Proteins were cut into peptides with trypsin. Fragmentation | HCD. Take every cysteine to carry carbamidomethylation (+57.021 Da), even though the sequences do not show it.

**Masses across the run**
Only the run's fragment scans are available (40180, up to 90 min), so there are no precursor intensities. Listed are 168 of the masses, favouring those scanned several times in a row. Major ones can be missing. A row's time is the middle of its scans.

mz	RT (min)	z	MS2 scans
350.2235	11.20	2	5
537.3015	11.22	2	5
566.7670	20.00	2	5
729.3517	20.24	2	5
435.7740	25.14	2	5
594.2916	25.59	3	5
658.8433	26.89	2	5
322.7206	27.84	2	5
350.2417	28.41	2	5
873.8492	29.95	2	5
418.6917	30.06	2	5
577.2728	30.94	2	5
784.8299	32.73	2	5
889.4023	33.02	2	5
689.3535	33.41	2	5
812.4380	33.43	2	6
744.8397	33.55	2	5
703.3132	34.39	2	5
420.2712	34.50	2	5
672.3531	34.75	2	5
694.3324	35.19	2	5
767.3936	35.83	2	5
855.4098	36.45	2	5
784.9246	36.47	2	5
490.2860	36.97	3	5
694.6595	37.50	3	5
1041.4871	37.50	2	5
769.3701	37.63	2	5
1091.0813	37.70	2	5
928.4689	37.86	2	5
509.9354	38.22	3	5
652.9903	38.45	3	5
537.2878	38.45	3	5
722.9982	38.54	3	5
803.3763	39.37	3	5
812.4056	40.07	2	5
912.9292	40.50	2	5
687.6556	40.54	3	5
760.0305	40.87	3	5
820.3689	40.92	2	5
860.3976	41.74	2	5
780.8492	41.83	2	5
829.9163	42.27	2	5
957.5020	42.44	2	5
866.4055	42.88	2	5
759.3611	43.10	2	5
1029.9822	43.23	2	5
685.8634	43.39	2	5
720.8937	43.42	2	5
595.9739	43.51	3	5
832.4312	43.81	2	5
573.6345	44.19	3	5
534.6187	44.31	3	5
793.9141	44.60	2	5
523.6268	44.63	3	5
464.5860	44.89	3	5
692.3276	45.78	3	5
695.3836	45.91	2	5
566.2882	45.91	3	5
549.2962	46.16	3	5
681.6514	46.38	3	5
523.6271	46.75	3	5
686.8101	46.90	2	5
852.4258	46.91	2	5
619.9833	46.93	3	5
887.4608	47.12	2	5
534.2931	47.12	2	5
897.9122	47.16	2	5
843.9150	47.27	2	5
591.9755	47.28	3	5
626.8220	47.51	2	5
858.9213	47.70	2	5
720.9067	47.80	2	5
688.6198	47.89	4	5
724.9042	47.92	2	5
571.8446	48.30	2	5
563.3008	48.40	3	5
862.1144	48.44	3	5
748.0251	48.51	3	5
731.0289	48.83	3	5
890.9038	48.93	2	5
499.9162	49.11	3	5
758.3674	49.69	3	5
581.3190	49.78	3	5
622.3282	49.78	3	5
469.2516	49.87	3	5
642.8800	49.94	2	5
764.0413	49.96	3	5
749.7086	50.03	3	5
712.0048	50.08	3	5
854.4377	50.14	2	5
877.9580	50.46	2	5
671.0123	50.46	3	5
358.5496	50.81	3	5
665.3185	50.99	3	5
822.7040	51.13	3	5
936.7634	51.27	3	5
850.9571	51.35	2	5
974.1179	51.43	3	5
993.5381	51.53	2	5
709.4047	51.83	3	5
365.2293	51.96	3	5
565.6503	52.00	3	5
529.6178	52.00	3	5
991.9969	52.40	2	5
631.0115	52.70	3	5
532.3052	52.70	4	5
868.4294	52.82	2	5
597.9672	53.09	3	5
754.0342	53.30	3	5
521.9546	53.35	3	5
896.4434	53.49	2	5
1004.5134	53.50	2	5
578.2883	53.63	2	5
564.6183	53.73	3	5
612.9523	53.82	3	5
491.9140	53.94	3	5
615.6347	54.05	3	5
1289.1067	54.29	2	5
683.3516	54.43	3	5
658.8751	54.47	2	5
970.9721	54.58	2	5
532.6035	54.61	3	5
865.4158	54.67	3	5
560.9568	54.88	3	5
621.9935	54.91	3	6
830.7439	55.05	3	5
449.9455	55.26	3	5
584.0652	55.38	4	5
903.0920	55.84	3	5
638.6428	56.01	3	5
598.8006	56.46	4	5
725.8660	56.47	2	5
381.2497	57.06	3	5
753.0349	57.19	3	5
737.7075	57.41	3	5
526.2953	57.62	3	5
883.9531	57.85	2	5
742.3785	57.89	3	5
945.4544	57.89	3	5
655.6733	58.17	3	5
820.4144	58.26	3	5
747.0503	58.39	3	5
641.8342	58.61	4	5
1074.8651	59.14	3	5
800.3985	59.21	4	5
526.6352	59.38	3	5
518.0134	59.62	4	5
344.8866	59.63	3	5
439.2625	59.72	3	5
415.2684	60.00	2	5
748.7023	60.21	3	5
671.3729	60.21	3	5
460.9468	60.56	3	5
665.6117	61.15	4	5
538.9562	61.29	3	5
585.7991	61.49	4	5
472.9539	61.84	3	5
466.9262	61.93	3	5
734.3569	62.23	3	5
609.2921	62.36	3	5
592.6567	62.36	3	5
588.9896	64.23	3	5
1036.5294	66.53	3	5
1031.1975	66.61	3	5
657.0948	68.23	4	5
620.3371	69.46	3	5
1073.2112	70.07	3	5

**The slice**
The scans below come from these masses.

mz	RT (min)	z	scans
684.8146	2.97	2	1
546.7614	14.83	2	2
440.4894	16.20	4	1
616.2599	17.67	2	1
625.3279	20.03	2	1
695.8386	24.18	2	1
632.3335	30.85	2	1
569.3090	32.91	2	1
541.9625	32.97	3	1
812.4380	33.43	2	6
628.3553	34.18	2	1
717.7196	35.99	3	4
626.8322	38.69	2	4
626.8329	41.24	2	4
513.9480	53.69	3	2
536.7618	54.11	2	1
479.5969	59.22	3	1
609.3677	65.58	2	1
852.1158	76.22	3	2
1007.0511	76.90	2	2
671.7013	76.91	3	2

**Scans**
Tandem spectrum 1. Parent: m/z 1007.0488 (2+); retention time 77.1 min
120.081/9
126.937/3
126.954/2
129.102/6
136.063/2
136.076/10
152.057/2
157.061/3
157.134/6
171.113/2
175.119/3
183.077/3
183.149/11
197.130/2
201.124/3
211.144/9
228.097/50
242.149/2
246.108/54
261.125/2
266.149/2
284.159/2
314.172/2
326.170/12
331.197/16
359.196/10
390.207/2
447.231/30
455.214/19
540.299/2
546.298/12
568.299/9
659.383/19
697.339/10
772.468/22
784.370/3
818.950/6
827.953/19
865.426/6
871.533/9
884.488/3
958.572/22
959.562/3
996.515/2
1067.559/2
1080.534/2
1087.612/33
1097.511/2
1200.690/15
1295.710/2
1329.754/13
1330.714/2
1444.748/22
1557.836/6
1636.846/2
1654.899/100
Ion assignments: [(157.061, "b2-H2O"), (175.119, "y1"), (183.149, "internal-IP-CO"), (211.144, "internal-IP"), (228.097, "b3-H2O"), (246.108, "b3"), (326.170, "internal-PLD"), (331.197, "a4"), (359.196, "b4"), (390.207, "y4"), (447.231, "y5"), (455.214, "internal-PLDE"), (546.298, "y6"), (568.299, "internal-PLDEI"), (659.383, "y7"), (697.339, "internal-PLDEIE"), (772.468, "y8"), (818.950, "y16-H2O++"), (827.953, "y16++"), (871.533, "y9"), (884.488, "y17++"), (958.572, "y10"), (1087.612, "y11"), (1200.690, "y12"), (1329.754, "y13"), (1444.748, "y14"), (1557.836, "y15"), (1654.899, "y16")]
Peptide: SSAIPLDEIESVILVGGGTR
Match confidence: 0.99

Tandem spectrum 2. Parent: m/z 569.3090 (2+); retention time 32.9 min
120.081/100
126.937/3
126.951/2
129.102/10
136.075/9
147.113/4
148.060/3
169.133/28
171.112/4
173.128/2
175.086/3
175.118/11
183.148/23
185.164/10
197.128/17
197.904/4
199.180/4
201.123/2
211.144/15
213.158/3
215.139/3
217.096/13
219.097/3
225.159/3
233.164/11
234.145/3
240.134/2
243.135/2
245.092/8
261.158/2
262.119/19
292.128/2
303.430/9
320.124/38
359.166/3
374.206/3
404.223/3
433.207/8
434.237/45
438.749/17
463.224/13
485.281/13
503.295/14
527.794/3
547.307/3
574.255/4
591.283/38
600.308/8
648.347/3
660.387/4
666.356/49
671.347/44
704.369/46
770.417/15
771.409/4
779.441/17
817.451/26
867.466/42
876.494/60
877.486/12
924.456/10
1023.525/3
Ion assignments: [(120.081, "imm(F)"), (136.075, "imm(Y)"), (175.118, "y1"), (245.092, "b2-NH3"), (262.119, "b2"), (359.166, "b3"), (374.206, "internal-PLY"), (404.223, "y3"), (438.749, "y7++"), (485.281, "y4-H2O"), (503.295, "y4"), (648.347, "y5-H2O"), (666.356, "y5"), (779.441, "y6"), (876.494, "y7")]
Peptide: FNPLYVQTR
Match confidence: 0.85
Looks chimeric with: LGVPVADVNPR, charge 2, m/z 568.83; its peaks: b2 171.112, y5 600.308, y6 671.347, y7 770.417, y8 867.466

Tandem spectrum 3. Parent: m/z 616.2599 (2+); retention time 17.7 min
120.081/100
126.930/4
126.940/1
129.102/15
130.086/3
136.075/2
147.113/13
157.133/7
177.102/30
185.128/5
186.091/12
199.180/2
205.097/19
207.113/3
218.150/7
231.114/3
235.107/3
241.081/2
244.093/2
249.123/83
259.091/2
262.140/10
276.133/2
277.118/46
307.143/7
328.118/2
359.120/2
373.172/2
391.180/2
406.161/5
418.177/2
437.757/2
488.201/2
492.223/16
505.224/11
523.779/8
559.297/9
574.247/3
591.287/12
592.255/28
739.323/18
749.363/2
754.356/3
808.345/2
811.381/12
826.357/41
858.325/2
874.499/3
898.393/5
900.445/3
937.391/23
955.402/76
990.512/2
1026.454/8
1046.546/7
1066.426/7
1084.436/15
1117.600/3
Ion assignments: [(120.081, "imm(F)"), (129.102, "y1-H2O"), (130.086, "y1-NH3"), (147.113, "y1"), (207.113, "internal-SF-CO"), (235.107, "internal-SF"), (241.081, "internal-EE-H2O"), (244.093, "internal-NE"), (249.123, "a2"), (259.091, "internal-EE"), (262.140, "y2"), (277.118, "b2"), (359.120, "internal-NED"), (373.172, "y3-H2O"), (391.180, "y3"), (406.161, "b3"), (488.201, "y4-NH3"), (505.224, "y4"), (574.247, "y5-H2O"), (592.255, "y5"), (739.323, "y6"), (808.345, "y7-H2O"), (826.357, "y7"), (937.391, "y8-H2O"), (955.402, "y8"), (1066.426, "y9-H2O"), (1084.436, "y9")]
Peptide: FEESFSNEDK
Match confidence: 0.99

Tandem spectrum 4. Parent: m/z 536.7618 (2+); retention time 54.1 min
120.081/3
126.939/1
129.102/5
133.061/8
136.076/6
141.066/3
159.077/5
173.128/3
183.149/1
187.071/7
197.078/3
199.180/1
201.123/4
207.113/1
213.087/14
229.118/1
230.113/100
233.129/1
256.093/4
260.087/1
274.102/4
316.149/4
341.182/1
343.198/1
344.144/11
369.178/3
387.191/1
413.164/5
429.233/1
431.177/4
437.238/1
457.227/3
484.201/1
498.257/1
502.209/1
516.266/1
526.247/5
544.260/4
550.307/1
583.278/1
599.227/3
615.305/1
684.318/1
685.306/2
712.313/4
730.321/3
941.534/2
Ion assignments: [(133.061, "y1"), (159.077, "a2"), (173.128, "internal-SI-CO"), (187.071, "b2"), (201.123, "internal-SI"), (213.087, "y2-NH3"), (229.118, "internal-ID"), (230.113, "y2"), (256.093, "b3-H2O"), (274.102, "b3"), (316.149, "internal-SID"), (343.198, "y3"), (344.144, "internal-IDD"), (369.178, "b4-H2O"), (387.191, "b4"), (431.177, "internal-SIDD"), (457.227, "internal-IDDL"), (484.201, "b5-H2O"), (502.209, "b5"), (599.227, "b6-H2O"), (712.313, "b7-H2O"), (730.321, "b7")]
Peptide: GESIDDLIPN
Match confidence: 0.99

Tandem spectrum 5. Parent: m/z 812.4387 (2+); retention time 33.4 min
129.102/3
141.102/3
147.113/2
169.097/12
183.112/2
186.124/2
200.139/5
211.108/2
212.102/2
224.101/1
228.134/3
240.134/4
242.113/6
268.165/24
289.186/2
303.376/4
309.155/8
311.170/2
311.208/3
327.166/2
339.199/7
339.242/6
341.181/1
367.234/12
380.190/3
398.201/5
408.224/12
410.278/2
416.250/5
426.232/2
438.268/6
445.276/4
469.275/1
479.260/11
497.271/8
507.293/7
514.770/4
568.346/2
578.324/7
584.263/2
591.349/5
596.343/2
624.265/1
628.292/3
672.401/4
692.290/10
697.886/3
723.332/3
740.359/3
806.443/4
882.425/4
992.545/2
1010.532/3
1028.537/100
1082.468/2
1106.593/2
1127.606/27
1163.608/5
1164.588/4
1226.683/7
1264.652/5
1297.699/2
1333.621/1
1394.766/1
Ion assignments: [(129.102, "y1-H2O"), (141.102, "internal-AP-CO"), (147.113, "y1"), (169.097, "internal-AP"), (200.139, "y2-H2O"), (212.102, "b3-H2O"), (224.101, "internal-PSG-H2O"), (228.134, "internal-NI"), (240.134, "internal-APA"), (242.113, "internal-PSG"), (268.165, "internal-PAV"), (289.186, "y3"), (309.155, "b4-H2O"), (327.166, "b4"), (341.181, "internal-VPSG"), (367.234, "internal-PAVV"), (380.190, "b5-H2O"), (398.201, "b5"), (445.276, "y5"), (469.275, "a6"), (479.260, "b6-H2O"), (497.271, "b6"), (514.770, "y11++"), (568.346, "a7"), (578.324, "b7-H2O"), (584.263, "internal-PSGDNI"), (596.343, "b7"), (672.401, "y7"), (697.886, "y15++"), (1010.532, "y11-H2O"), (1028.537, "y11"), (1127.606, "y12"), (1226.683, "y13"), (1297.699, "y14"), (1394.766, "y15")]
Peptide: ASAPAVVPSGDNIGVAAK
Match confidence: 0.99

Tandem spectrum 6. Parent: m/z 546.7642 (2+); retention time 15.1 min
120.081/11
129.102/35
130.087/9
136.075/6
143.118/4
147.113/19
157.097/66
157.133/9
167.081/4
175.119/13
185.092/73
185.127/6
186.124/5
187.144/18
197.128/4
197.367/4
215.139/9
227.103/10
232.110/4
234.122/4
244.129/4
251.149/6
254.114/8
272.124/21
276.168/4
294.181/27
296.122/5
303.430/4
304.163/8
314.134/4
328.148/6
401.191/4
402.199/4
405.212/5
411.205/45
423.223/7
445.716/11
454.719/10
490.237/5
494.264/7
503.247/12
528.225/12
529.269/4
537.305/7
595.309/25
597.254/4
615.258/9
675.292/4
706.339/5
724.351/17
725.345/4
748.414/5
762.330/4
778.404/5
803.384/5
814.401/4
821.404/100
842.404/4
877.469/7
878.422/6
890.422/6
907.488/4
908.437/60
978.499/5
Ion assignments: [(120.081, "imm(F)"), (129.102, "y1-H2O"), (130.087, "y1-NH3"), (147.113, "y1"), (157.097, "a2"), (167.081, "b2-H2O"), (185.092, "b2"), (227.103, "internal-PE"), (244.129, "a3"), (254.114, "b3-H2O"), (272.124, "b3"), (276.168, "y2-H2O"), (294.181, "y2"), (296.122, "internal-SPE-H2O"), (314.134, "internal-SPE"), (328.148, "internal-PET"), (402.199, "y7-H2O++"), (405.212, "y3-H2O"), (411.205, "y7++"), (423.223, "y3"), (445.716, "y8-H2O++"), (454.719, "y8++"), (494.264, "y4"), (503.247, "y9++"), (595.309, "y5"), (706.339, "y6-H2O"), (724.351, "y6"), (821.404, "y7"), (890.422, "y8-H2O"), (908.437, "y8")]
Peptide: SPSPETAEFK
Match confidence: 0.99

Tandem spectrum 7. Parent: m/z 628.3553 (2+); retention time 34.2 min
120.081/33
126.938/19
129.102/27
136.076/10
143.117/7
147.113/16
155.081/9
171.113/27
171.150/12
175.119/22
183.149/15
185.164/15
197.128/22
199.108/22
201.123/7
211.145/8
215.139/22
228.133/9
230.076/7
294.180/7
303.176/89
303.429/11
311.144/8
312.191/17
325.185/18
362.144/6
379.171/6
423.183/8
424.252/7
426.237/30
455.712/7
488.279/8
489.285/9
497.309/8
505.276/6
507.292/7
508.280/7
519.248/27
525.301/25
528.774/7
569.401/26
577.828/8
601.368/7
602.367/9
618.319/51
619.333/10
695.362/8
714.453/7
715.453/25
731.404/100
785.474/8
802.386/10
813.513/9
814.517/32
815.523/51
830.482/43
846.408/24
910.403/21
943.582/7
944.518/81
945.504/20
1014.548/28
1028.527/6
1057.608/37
Ion assignments: [(171.113, "a2"), (175.119, "y1"), (183.149, "internal-PL-CO"), (199.108, "b2"), (201.123, "internal-VT"), (211.145, "internal-PL"), (228.133, "internal-LN"), (294.180, "b3-H2O"), (303.176, "y2"), (312.191, "b3"), (325.185, "internal-PLN"), (424.252, "internal-PLNV"), (426.237, "b4"), (497.309, "a5"), (507.292, "b5-H2O"), (508.280, "b5-NH3"), (519.248, "y4"), (525.301, "b5"), (577.828, "y10++"), (618.319, "y5"), (731.404, "y6"), (944.518, "y8"), (1057.608, "y9")]
Peptide: TPLNVIVTDQR
Match confidence: 0.99

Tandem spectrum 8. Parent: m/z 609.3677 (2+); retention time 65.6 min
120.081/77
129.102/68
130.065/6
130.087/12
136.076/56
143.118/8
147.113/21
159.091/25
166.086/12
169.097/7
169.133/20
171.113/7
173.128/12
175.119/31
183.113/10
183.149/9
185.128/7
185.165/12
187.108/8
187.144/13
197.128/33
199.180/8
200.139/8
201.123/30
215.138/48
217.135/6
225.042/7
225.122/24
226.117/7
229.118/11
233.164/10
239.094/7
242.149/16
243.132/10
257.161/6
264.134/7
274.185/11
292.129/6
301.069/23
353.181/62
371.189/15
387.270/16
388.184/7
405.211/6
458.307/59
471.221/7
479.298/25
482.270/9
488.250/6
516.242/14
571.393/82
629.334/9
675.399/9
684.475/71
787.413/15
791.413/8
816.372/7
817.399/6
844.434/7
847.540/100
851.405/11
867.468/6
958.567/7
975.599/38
Ion assignments: [(136.076, "imm(Y)"), (175.119, "y1"), (185.128, "internal-IA"), (215.138, "a2"), (225.122, "b2-H2O"), (242.149, "internal-LQ"), (243.132, "b2"), (257.161, "y2-NH3"), (264.134, "internal-QY-CO"), (274.185, "y2"), (292.129, "internal-QY"), (353.181, "b3-H2O"), (371.189, "b3"), (387.270, "y3"), (405.211, "internal-LQY"), (458.307, "y4"), (516.242, "b4-H2O"), (571.393, "y5"), (629.334, "b5-H2O"), (684.475, "y6"), (847.540, "y7"), (958.567, "y8-NH3"), (975.599, "y8")]
Peptide: ELQYLIAIVR
Match confidence: 0.99

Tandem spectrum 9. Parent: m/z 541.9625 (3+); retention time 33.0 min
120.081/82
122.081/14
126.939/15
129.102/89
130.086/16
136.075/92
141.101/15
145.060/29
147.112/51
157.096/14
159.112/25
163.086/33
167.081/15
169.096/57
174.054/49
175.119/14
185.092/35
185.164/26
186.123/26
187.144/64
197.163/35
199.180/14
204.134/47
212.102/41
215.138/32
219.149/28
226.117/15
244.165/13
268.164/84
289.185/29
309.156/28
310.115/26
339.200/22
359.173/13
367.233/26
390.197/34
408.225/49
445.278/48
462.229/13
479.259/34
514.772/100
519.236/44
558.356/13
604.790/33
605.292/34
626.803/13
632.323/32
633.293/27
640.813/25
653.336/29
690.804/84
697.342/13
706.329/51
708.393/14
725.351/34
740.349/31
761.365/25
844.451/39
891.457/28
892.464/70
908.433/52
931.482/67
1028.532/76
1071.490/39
The same neutral mass as scan 5, at another charge and at about the same time. Recurring here: scan 5's y1, y3, y5, y11 and y11++.
Ion assignments: [(129.102, "y1-H2O"), (130.086, "y1-NH3"), (147.112, "y1"), (212.102, "b3-H2O"), (268.164, "internal-PAV"), (289.185, "y3"), (309.156, "b4-H2O"), (339.200, "internal-APAV"), (367.233, "internal-PAVV"), (445.278, "y5"), (479.259, "b6-H2O"), (514.772, "y11++"), (558.356, "y6"), (844.451, "y9"), (931.482, "y10"), (1028.532, "y11")]
Peptide: ASAPAVVPSGDNIGVAAK
Match confidence: 0.90

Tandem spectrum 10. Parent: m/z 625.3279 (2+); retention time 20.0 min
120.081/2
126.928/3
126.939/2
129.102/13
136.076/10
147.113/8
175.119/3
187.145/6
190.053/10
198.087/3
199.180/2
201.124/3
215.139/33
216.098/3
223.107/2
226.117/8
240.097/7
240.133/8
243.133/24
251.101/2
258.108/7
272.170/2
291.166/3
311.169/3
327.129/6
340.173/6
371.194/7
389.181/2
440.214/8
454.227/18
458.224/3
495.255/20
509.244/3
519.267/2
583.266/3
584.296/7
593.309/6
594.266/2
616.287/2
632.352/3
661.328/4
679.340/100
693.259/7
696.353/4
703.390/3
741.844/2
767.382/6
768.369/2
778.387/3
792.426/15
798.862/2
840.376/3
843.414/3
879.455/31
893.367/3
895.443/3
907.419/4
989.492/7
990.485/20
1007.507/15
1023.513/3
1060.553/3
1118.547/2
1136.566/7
Ion assignments: [(129.102, "y1-H2O"), (136.076, "imm(Y)"), (147.113, "y1"), (198.087, "internal-QS-H2O"), (201.124, "internal-SL"), (215.139, "a2"), (216.098, "internal-QS"), (226.117, "internal-PQ"), (240.097, "internal-EQ-H2O"), (243.133, "b2"), (258.108, "internal-EQ"), (291.166, "y3"), (340.173, "y6++"), (371.194, "b3"), (389.181, "internal-PQY"), (440.214, "b4-H2O"), (454.227, "y4"), (458.224, "b4"), (495.255, "y9-H2O++"), (661.328, "y6-H2O"), (679.340, "y6"), (792.426, "y7"), (879.455, "y8"), (990.485, "y9-NH3"), (1007.507, "y9"), (1118.547, "y10-H2O"), (1136.566, "y10")]
Peptide: IEQSLPQYGSK
Match confidence: 0.99

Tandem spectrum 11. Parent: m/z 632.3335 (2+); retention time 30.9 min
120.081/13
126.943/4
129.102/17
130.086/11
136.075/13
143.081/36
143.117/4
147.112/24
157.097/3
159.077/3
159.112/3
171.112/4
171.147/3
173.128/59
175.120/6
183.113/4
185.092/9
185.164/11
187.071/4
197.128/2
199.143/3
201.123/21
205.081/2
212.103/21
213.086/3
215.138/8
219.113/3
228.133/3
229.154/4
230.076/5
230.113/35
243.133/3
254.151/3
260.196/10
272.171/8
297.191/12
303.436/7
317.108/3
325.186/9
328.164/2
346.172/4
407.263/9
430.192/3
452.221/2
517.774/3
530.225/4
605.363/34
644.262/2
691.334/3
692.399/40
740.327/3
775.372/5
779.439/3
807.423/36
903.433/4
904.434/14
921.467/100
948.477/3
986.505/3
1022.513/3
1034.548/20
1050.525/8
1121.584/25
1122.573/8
Ion assignments: [(120.081, "imm(F)"), (129.102, "y1-H2O"), (130.086, "y1-NH3"), (143.081, "b2"), (147.112, "y1"), (157.097, "internal-SP-CO"), (159.077, "internal-AS"), (173.128, "internal-SL-CO"), (183.113, "internal-SL-H2O"), (185.092, "internal-SP"), (201.123, "internal-SL"), (212.103, "b3-H2O"), (228.133, "internal-LN"), (230.076, "internal-ND"), (230.113, "b3"), (260.196, "y2"), (317.108, "internal-NDS"), (325.186, "b4-H2O"), (407.263, "y3"), (430.192, "internal-SLND"), (517.774, "y9++"), (605.363, "y5"), (692.399, "y6"), (807.423, "y7"), (904.434, "y8-NH3"), (921.467, "y8"), (1034.548, "y9"), (1121.584, "y10")]
Peptide: AASLNDSPTFIK
Match confidence: 0.99

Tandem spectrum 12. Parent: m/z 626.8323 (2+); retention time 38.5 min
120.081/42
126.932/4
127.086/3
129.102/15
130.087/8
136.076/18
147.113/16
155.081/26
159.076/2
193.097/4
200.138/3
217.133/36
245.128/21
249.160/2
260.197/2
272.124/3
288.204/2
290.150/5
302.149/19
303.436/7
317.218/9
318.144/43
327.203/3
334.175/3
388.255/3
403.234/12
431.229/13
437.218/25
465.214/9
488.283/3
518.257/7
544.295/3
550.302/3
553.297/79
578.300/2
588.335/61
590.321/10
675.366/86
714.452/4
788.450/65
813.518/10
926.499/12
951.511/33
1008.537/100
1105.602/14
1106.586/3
Ion assignments: [(120.081, "imm(F)"), (127.086, "internal-PG-CO"), (129.102, "y1-H2O"), (130.087, "y1-NH3"), (136.076, "imm(Y)"), (147.113, "y1"), (155.081, "internal-PG"), (159.076, "internal-SA"), (217.133, "a2"), (245.128, "b2"), (260.197, "y2"), (272.124, "internal-P(ox)SA"), (302.149, "b3"), (317.218, "y3"), (318.144, "internal-PGY"), (334.175, "internal-GYL"), (388.255, "y4"), (431.229, "internal-PGYL"), (437.218, "a4"), (465.214, "b4"), (518.257, "internal-PGYLS"), (544.295, "y11-H2O++"), (550.302, "a5"), (553.297, "y11++"), (578.300, "b5"), (588.335, "y6"), (675.366, "y7"), (788.450, "y8"), (951.511, "y9"), (1008.537, "y10")]
Peptide: FPGYLSP(ox)SAGLK
Match confidence: 0.75

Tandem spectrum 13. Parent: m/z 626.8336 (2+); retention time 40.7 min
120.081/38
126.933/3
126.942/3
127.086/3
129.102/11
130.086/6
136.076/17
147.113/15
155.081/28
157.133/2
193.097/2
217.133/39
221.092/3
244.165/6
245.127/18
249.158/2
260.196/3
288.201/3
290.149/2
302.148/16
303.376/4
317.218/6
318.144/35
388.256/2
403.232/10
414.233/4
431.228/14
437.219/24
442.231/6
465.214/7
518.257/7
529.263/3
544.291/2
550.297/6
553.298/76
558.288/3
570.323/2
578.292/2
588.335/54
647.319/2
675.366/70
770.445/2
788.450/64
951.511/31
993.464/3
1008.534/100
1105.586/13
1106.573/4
Ion assignments: [(120.081, "imm(F)"), (127.086, "internal-PG-CO"), (129.102, "y1-H2O"), (130.086, "y1-NH3"), (136.076, "imm(Y)"), (147.113, "y1"), (155.081, "internal-PG"), (193.097, "internal-GY-CO"), (217.133, "a2"), (221.092, "internal-GY"), (245.127, "b2"), (260.196, "y2"), (302.148, "b3"), (317.218, "y3"), (318.144, "internal-PGY"), (388.256, "y4"), (431.228, "internal-PGYL"), (437.219, "a4"), (442.231, "internal-P(ox)SAGL"), (465.214, "b4"), (518.257, "internal-PGYLS"), (544.291, "y11-H2O++"), (550.297, "a5"), (553.298, "y11++"), (570.323, "y6-H2O"), (578.292, "b5"), (588.335, "y6"), (647.319, "b6-H2O"), (675.366, "y7"), (770.445, "y8-H2O"), (788.450, "y8"), (951.511, "y9"), (993.464, "b10"), (1008.534, "y10"), (1105.586, "y11")]
Peptide: FPGYLSP(ox)SAGLK
Match confidence: 0.75

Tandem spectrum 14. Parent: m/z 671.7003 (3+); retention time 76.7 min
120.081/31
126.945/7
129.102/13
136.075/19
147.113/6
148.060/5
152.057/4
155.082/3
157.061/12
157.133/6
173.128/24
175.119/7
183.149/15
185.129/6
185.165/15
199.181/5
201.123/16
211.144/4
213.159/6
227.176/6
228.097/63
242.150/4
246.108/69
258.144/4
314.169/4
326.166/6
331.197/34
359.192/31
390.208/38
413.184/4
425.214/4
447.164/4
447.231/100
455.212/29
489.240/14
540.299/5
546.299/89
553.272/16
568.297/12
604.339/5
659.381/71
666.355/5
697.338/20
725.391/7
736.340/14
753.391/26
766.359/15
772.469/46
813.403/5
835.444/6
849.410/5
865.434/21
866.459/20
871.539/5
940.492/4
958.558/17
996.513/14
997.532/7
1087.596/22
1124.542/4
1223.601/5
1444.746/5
The same neutral mass as scan 1, in a different charge state and at about the same time. The peaks in common include scan 1's y5, y6, y7, y8, y9, y10, y11 and y14.
Ion assignments: [(157.061, "b2-H2O"), (157.133, "internal-AI-CO"), (175.119, "y1"), (183.149, "internal-IP-CO"), (185.129, "internal-AI"), (185.165, "internal-VI-CO"), (199.181, "internal-IL-CO"), (211.144, "internal-IP"), (213.159, "internal-VI"), (227.176, "internal-IL"), (228.097, "b3-H2O"), (246.108, "b3"), (331.197, "a4"), (359.192, "b4"), (390.208, "y4"), (447.231, "y5"), (455.212, "internal-PLDE"), (546.299, "y6"), (568.297, "internal-PLDEI"), (659.381, "y7"), (666.355, "b7-H2O"), (697.338, "internal-PLDEIE"), (772.469, "y8"), (813.403, "b8"), (871.539, "y9"), (958.558, "y10"), (1087.596, "y11"), (1124.542, "b11-H2O"), (1223.601, "b12-H2O"), (1444.746, "y14")]
Peptide: SSAIPLDEIESVILVGGGTR
Match confidence: 0.99

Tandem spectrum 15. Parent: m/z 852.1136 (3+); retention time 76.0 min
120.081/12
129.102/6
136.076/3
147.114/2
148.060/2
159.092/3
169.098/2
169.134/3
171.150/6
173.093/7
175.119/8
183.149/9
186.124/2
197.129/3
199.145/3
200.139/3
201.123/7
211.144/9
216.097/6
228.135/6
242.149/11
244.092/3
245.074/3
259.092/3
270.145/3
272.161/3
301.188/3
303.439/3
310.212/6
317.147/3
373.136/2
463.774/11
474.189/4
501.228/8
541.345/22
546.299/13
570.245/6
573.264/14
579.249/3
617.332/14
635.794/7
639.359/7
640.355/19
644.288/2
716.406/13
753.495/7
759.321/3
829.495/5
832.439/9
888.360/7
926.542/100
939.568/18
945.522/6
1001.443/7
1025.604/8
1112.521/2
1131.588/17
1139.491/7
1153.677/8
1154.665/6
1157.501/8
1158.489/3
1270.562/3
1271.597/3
Ion assignments: [(169.134, "internal-VP-CO"), (173.093, "b2"), (175.119, "y1"), (183.149, "internal-PL-CO"), (197.129, "internal-VP"), (200.139, "internal-QV-CO"), (201.123, "internal-LS"), (211.144, "internal-PL"), (216.097, "internal-DQ-CO"), (228.135, "internal-QV"), (242.149, "internal-LQ"), (244.092, "internal-DQ"), (272.161, "b3"), (310.212, "internal-VPL"), (373.136, "internal-EDQ"), (463.774, "y9++"), (546.299, "y5"), (617.332, "y6"), (644.288, "b6"), (716.406, "y7"), (759.321, "b7"), (829.495, "y8"), (888.360, "b8"), (926.542, "y9"), (1001.443, "b9"), (1025.604, "y10"), (1153.677, "y11"), (1157.501, "b11-H2O"), (1158.489, "b11-NH3")]
Peptide: TAVEDQDELSSLLQVPLVAGTVNR
Match confidence: 0.99

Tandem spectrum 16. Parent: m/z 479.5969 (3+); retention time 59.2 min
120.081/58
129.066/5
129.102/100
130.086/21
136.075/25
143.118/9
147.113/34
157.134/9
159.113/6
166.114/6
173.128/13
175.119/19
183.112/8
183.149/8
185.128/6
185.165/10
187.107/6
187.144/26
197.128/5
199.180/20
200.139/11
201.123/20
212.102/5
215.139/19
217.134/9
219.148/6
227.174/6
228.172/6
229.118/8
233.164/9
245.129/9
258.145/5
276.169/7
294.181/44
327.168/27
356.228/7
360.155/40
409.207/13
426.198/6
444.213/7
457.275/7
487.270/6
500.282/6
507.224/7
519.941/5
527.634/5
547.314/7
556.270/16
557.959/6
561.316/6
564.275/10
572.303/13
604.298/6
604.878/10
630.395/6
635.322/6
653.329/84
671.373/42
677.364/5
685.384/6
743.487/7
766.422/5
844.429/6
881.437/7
Ion assignments: [(120.081, "imm(F)"), (129.102, "y1-H2O"), (130.086, "y1-NH3"), (147.113, "y1"), (173.128, "internal-TV-CO"), (183.112, "internal-TV-H2O"), (201.123, "internal-TV"), (217.134, "internal-PF-CO"), (228.172, "b2"), (229.118, "internal-DI"), (245.129, "internal-PF"), (276.169, "y2-H2O"), (294.181, "y2"), (327.168, "y5++"), (356.228, "b3"), (360.155, "internal-PFD"), (409.207, "y3"), (457.275, "b4"), (507.224, "internal-PFDF"), (556.270, "y4"), (572.303, "b10++"), (635.322, "y5-H2O"), (653.329, "y5"), (671.373, "b6"), (766.422, "y6"), (881.437, "y7")]
Peptide: VKQTVDIPFDFK
Match confidence: 0.99

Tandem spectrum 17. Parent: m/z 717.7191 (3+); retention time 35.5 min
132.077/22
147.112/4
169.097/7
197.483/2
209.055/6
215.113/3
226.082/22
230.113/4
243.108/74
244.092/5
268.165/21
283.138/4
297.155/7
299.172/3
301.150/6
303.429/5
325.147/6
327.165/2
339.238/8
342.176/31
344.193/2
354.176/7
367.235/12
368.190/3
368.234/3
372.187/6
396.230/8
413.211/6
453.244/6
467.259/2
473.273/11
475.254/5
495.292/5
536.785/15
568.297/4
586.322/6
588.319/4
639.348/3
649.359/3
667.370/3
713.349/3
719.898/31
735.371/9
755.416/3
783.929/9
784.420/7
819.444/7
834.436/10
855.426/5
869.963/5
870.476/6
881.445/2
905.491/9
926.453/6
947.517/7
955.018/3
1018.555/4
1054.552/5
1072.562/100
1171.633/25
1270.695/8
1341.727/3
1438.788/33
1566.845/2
Ion assignments: [(147.112, "y1"), (169.097, "internal-AP"), (215.113, "a2"), (226.082, "b2-NH3"), (230.113, "internal-TAG"), (243.108, "b2"), (268.165, "internal-PAV"), (297.155, "internal-AGAP"), (299.172, "internal-QVA"), (301.150, "internal-GDK"), (325.147, "b3-NH3"), (342.176, "b3"), (367.235, "internal-PAVV"), (413.211, "b4"), (475.254, "y5"), (536.785, "y11++"), (586.322, "y12++"), (713.349, "b8"), (719.898, "y15++"), (755.416, "y16++"), (783.929, "y17++"), (819.444, "y18++"), (869.963, "y19++"), (870.476, "y9-H2O"), (881.445, "b10"), (905.491, "y20++"), (955.018, "y21++"), (1054.552, "y11-H2O"), (1072.562, "y11"), (1171.633, "y12"), (1270.695, "y13"), (1341.727, "y14"), (1438.788, "y15"), (1566.845, "y17")]
Peptide: NQVATAGAPAVVPSGDKIGEAAK
Match confidence: 0.99

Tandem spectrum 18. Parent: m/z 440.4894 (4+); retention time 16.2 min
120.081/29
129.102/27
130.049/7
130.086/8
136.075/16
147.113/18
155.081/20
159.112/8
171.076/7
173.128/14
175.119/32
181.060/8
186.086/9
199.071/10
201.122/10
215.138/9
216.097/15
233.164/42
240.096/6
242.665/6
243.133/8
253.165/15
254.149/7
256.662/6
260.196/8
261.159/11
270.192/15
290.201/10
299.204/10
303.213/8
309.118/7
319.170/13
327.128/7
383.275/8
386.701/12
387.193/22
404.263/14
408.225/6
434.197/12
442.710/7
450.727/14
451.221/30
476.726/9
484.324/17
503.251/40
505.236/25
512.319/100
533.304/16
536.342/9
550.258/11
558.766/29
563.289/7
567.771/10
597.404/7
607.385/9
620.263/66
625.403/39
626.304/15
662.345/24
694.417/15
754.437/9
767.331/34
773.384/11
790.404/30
Ion assignments: [(175.119, "y1"), (215.138, "internal-LE-CO"), (216.097, "internal-SQ"), (243.133, "internal-LE"), (253.165, "b2-NH3"), (256.662, "b4++"), (270.192, "b2"), (303.213, "y2"), (383.275, "b3"), (386.701, "y6-H2O++"), (387.193, "y6-NH3++"), (404.263, "y3"), (450.727, "y7-H2O++"), (451.221, "y7-NH3++"), (484.324, "a4"), (503.251, "y8++"), (512.319, "b4"), (533.304, "y4"), (558.766, "y9-H2O++"), (567.771, "y9++"), (597.404, "a5"), (625.403, "b5"), (662.345, "y5"), (754.437, "b6"), (773.384, "y6-NH3"), (790.404, "y6")]
Peptide: IRLELESQQEETKR
Match confidence: 0.99

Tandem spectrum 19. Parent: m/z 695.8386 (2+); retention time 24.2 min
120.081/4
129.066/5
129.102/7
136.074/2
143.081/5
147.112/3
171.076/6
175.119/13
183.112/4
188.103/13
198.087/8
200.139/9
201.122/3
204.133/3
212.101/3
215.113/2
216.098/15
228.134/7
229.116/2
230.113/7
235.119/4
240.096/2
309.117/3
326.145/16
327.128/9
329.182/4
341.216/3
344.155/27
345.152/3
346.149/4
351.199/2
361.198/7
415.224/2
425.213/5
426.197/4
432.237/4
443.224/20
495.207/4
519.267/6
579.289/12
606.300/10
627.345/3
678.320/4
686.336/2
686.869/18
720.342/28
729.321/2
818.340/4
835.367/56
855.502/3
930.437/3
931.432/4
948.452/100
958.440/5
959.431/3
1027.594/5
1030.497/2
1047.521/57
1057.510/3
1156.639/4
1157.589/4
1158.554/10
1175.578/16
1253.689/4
Ion assignments: [(175.119, "y1"), (188.103, "a2"), (198.087, "b2-H2O"), (200.139, "internal-QV-CO"), (201.122, "internal-ID-CO"), (212.101, "internal-TQ-H2O"), (216.098, "b2"), (228.134, "internal-QV"), (229.116, "internal-ID"), (230.113, "internal-TQ"), (326.145, "b3-H2O"), (327.128, "b3-NH3"), (329.182, "internal-TQV"), (341.216, "internal-QVI"), (344.155, "b3"), (345.152, "internal-SAW"), (361.198, "y2"), (425.213, "b4-H2O"), (426.197, "b4-NH3"), (432.237, "y3"), (443.224, "b4"), (519.267, "y4"), (579.289, "y10-H2O++"), (606.300, "y5"), (720.342, "y6"), (818.340, "y7-NH3"), (835.367, "y7"), (930.437, "y8-H2O"), (931.432, "y8-NH3"), (948.452, "y8"), (1047.521, "y9"), (1158.554, "y10-NH3"), (1175.578, "y10")]
Peptide: NTQVIDNSSAWR
Match confidence: 0.99

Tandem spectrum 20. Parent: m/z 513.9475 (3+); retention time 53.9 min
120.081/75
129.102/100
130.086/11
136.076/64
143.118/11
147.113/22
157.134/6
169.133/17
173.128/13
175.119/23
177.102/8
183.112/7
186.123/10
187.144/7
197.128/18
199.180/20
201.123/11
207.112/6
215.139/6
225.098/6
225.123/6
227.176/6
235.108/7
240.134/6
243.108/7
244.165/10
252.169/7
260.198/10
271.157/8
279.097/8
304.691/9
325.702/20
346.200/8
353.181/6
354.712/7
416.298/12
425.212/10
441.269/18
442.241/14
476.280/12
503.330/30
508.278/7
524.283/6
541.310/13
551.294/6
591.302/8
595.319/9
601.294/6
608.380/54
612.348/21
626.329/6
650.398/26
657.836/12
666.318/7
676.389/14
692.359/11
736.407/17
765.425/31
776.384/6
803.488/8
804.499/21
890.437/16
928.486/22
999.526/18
Ion assignments: [(120.081, "imm(F)"), (136.076, "imm(Y)"), (173.128, "internal-SL-CO"), (175.119, "y1"), (183.112, "b2-NH3"), (201.123, "internal-SL"), (207.112, "internal-AY-CO"), (235.108, "internal-AY"), (243.108, "internal-NQ"), (252.169, "y4++"), (271.157, "b5++"), (279.097, "internal-YD"), (325.702, "y5++"), (416.298, "y3"), (425.212, "b4-NH3"), (442.241, "b4"), (503.330, "y4"), (524.283, "b5-NH3"), (541.310, "b5"), (595.319, "b6-NH3"), (612.348, "b6"), (650.398, "y5"), (765.425, "y6"), (890.437, "b8"), (928.486, "y7"), (999.526, "y8")]
Peptide: KANQVAYDFSLKR
Match confidence: 0.99

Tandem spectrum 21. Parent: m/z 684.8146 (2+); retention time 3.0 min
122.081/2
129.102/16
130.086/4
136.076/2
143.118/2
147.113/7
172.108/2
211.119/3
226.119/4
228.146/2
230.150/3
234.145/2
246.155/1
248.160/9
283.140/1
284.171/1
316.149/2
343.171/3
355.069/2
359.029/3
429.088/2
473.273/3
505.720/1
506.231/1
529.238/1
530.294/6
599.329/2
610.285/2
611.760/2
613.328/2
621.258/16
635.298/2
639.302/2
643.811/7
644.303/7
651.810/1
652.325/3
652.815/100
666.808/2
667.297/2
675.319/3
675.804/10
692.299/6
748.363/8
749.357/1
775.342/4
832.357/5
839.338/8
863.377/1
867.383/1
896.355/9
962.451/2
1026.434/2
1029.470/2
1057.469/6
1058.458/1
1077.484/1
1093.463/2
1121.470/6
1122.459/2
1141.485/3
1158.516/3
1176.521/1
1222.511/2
Ion assignments: [(129.102, "y1-H2O"), (130.086, "y1-NH3"), (136.076, "imm(Y)"), (147.113, "y1"), (211.119, "b2-NH3"), (228.146, "b2"), (230.150, "y2-H2O"), (248.160, "y2"), (283.140, "internal-GPQ"), (343.171, "b3"), (473.273, "y4"), (506.231, "b4"), (530.294, "y5"), (611.760, "b11++"), (613.328, "y6-CH4SO"), (621.258, "b5"), (652.815, "parent-CH4SO++"), (675.804, "parent-H2O++"), (692.299, "b6"), (748.363, "y7"), (775.342, "b7-CH4SO"), (832.357, "b8-CH4SO"), (839.338, "b7"), (863.377, "y8"), (896.355, "b8"), (962.451, "y9-CH4SO"), (1057.469, "b10-CH4SO"), (1077.484, "y10-CH4SO"), (1121.470, "b10"), (1141.485, "y10"), (1158.516, "b11-CH4SO"), (1222.511, "b11")]
Peptide: ARDYDAM(ox)GPQTK
Match confidence: 0.99

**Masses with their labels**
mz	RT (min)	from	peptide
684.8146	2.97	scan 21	ARDYDAM(ox)GPQTK
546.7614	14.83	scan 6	SPSPETAEFK
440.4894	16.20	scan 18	IRLELESQQEETKR
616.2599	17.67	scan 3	FEESFSNEDK
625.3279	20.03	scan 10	IEQSLPQYGSK
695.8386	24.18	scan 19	NTQVIDNSSAWR
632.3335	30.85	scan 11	AASLNDSPTFIK
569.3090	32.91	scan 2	FNPLYVQTR
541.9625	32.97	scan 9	ASAPAVVPSGDNIGVAAK
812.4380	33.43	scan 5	ASAPAVVPSGDNIGVAAK
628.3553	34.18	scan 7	TPLNVIVTDQR
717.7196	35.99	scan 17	NQVATAGAPAVVPSGDKIGEAAK
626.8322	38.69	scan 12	FPGYLSP(ox)SAGLK (uncertain)
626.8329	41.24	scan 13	FPGYLSP(ox)SAGLK (uncertain)
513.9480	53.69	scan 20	KANQVAYDFSLKR
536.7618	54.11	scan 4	GESIDDLIPN
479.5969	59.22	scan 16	VKQTVDIPFDFK
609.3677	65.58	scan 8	ELQYLIAIVR
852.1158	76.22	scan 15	TAVEDQDELSSLLQVPLVAGTVNR
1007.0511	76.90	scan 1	SSAIPLDEIESVILVGGGTR
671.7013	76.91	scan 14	SSAIPLDEIESVILVGGGTR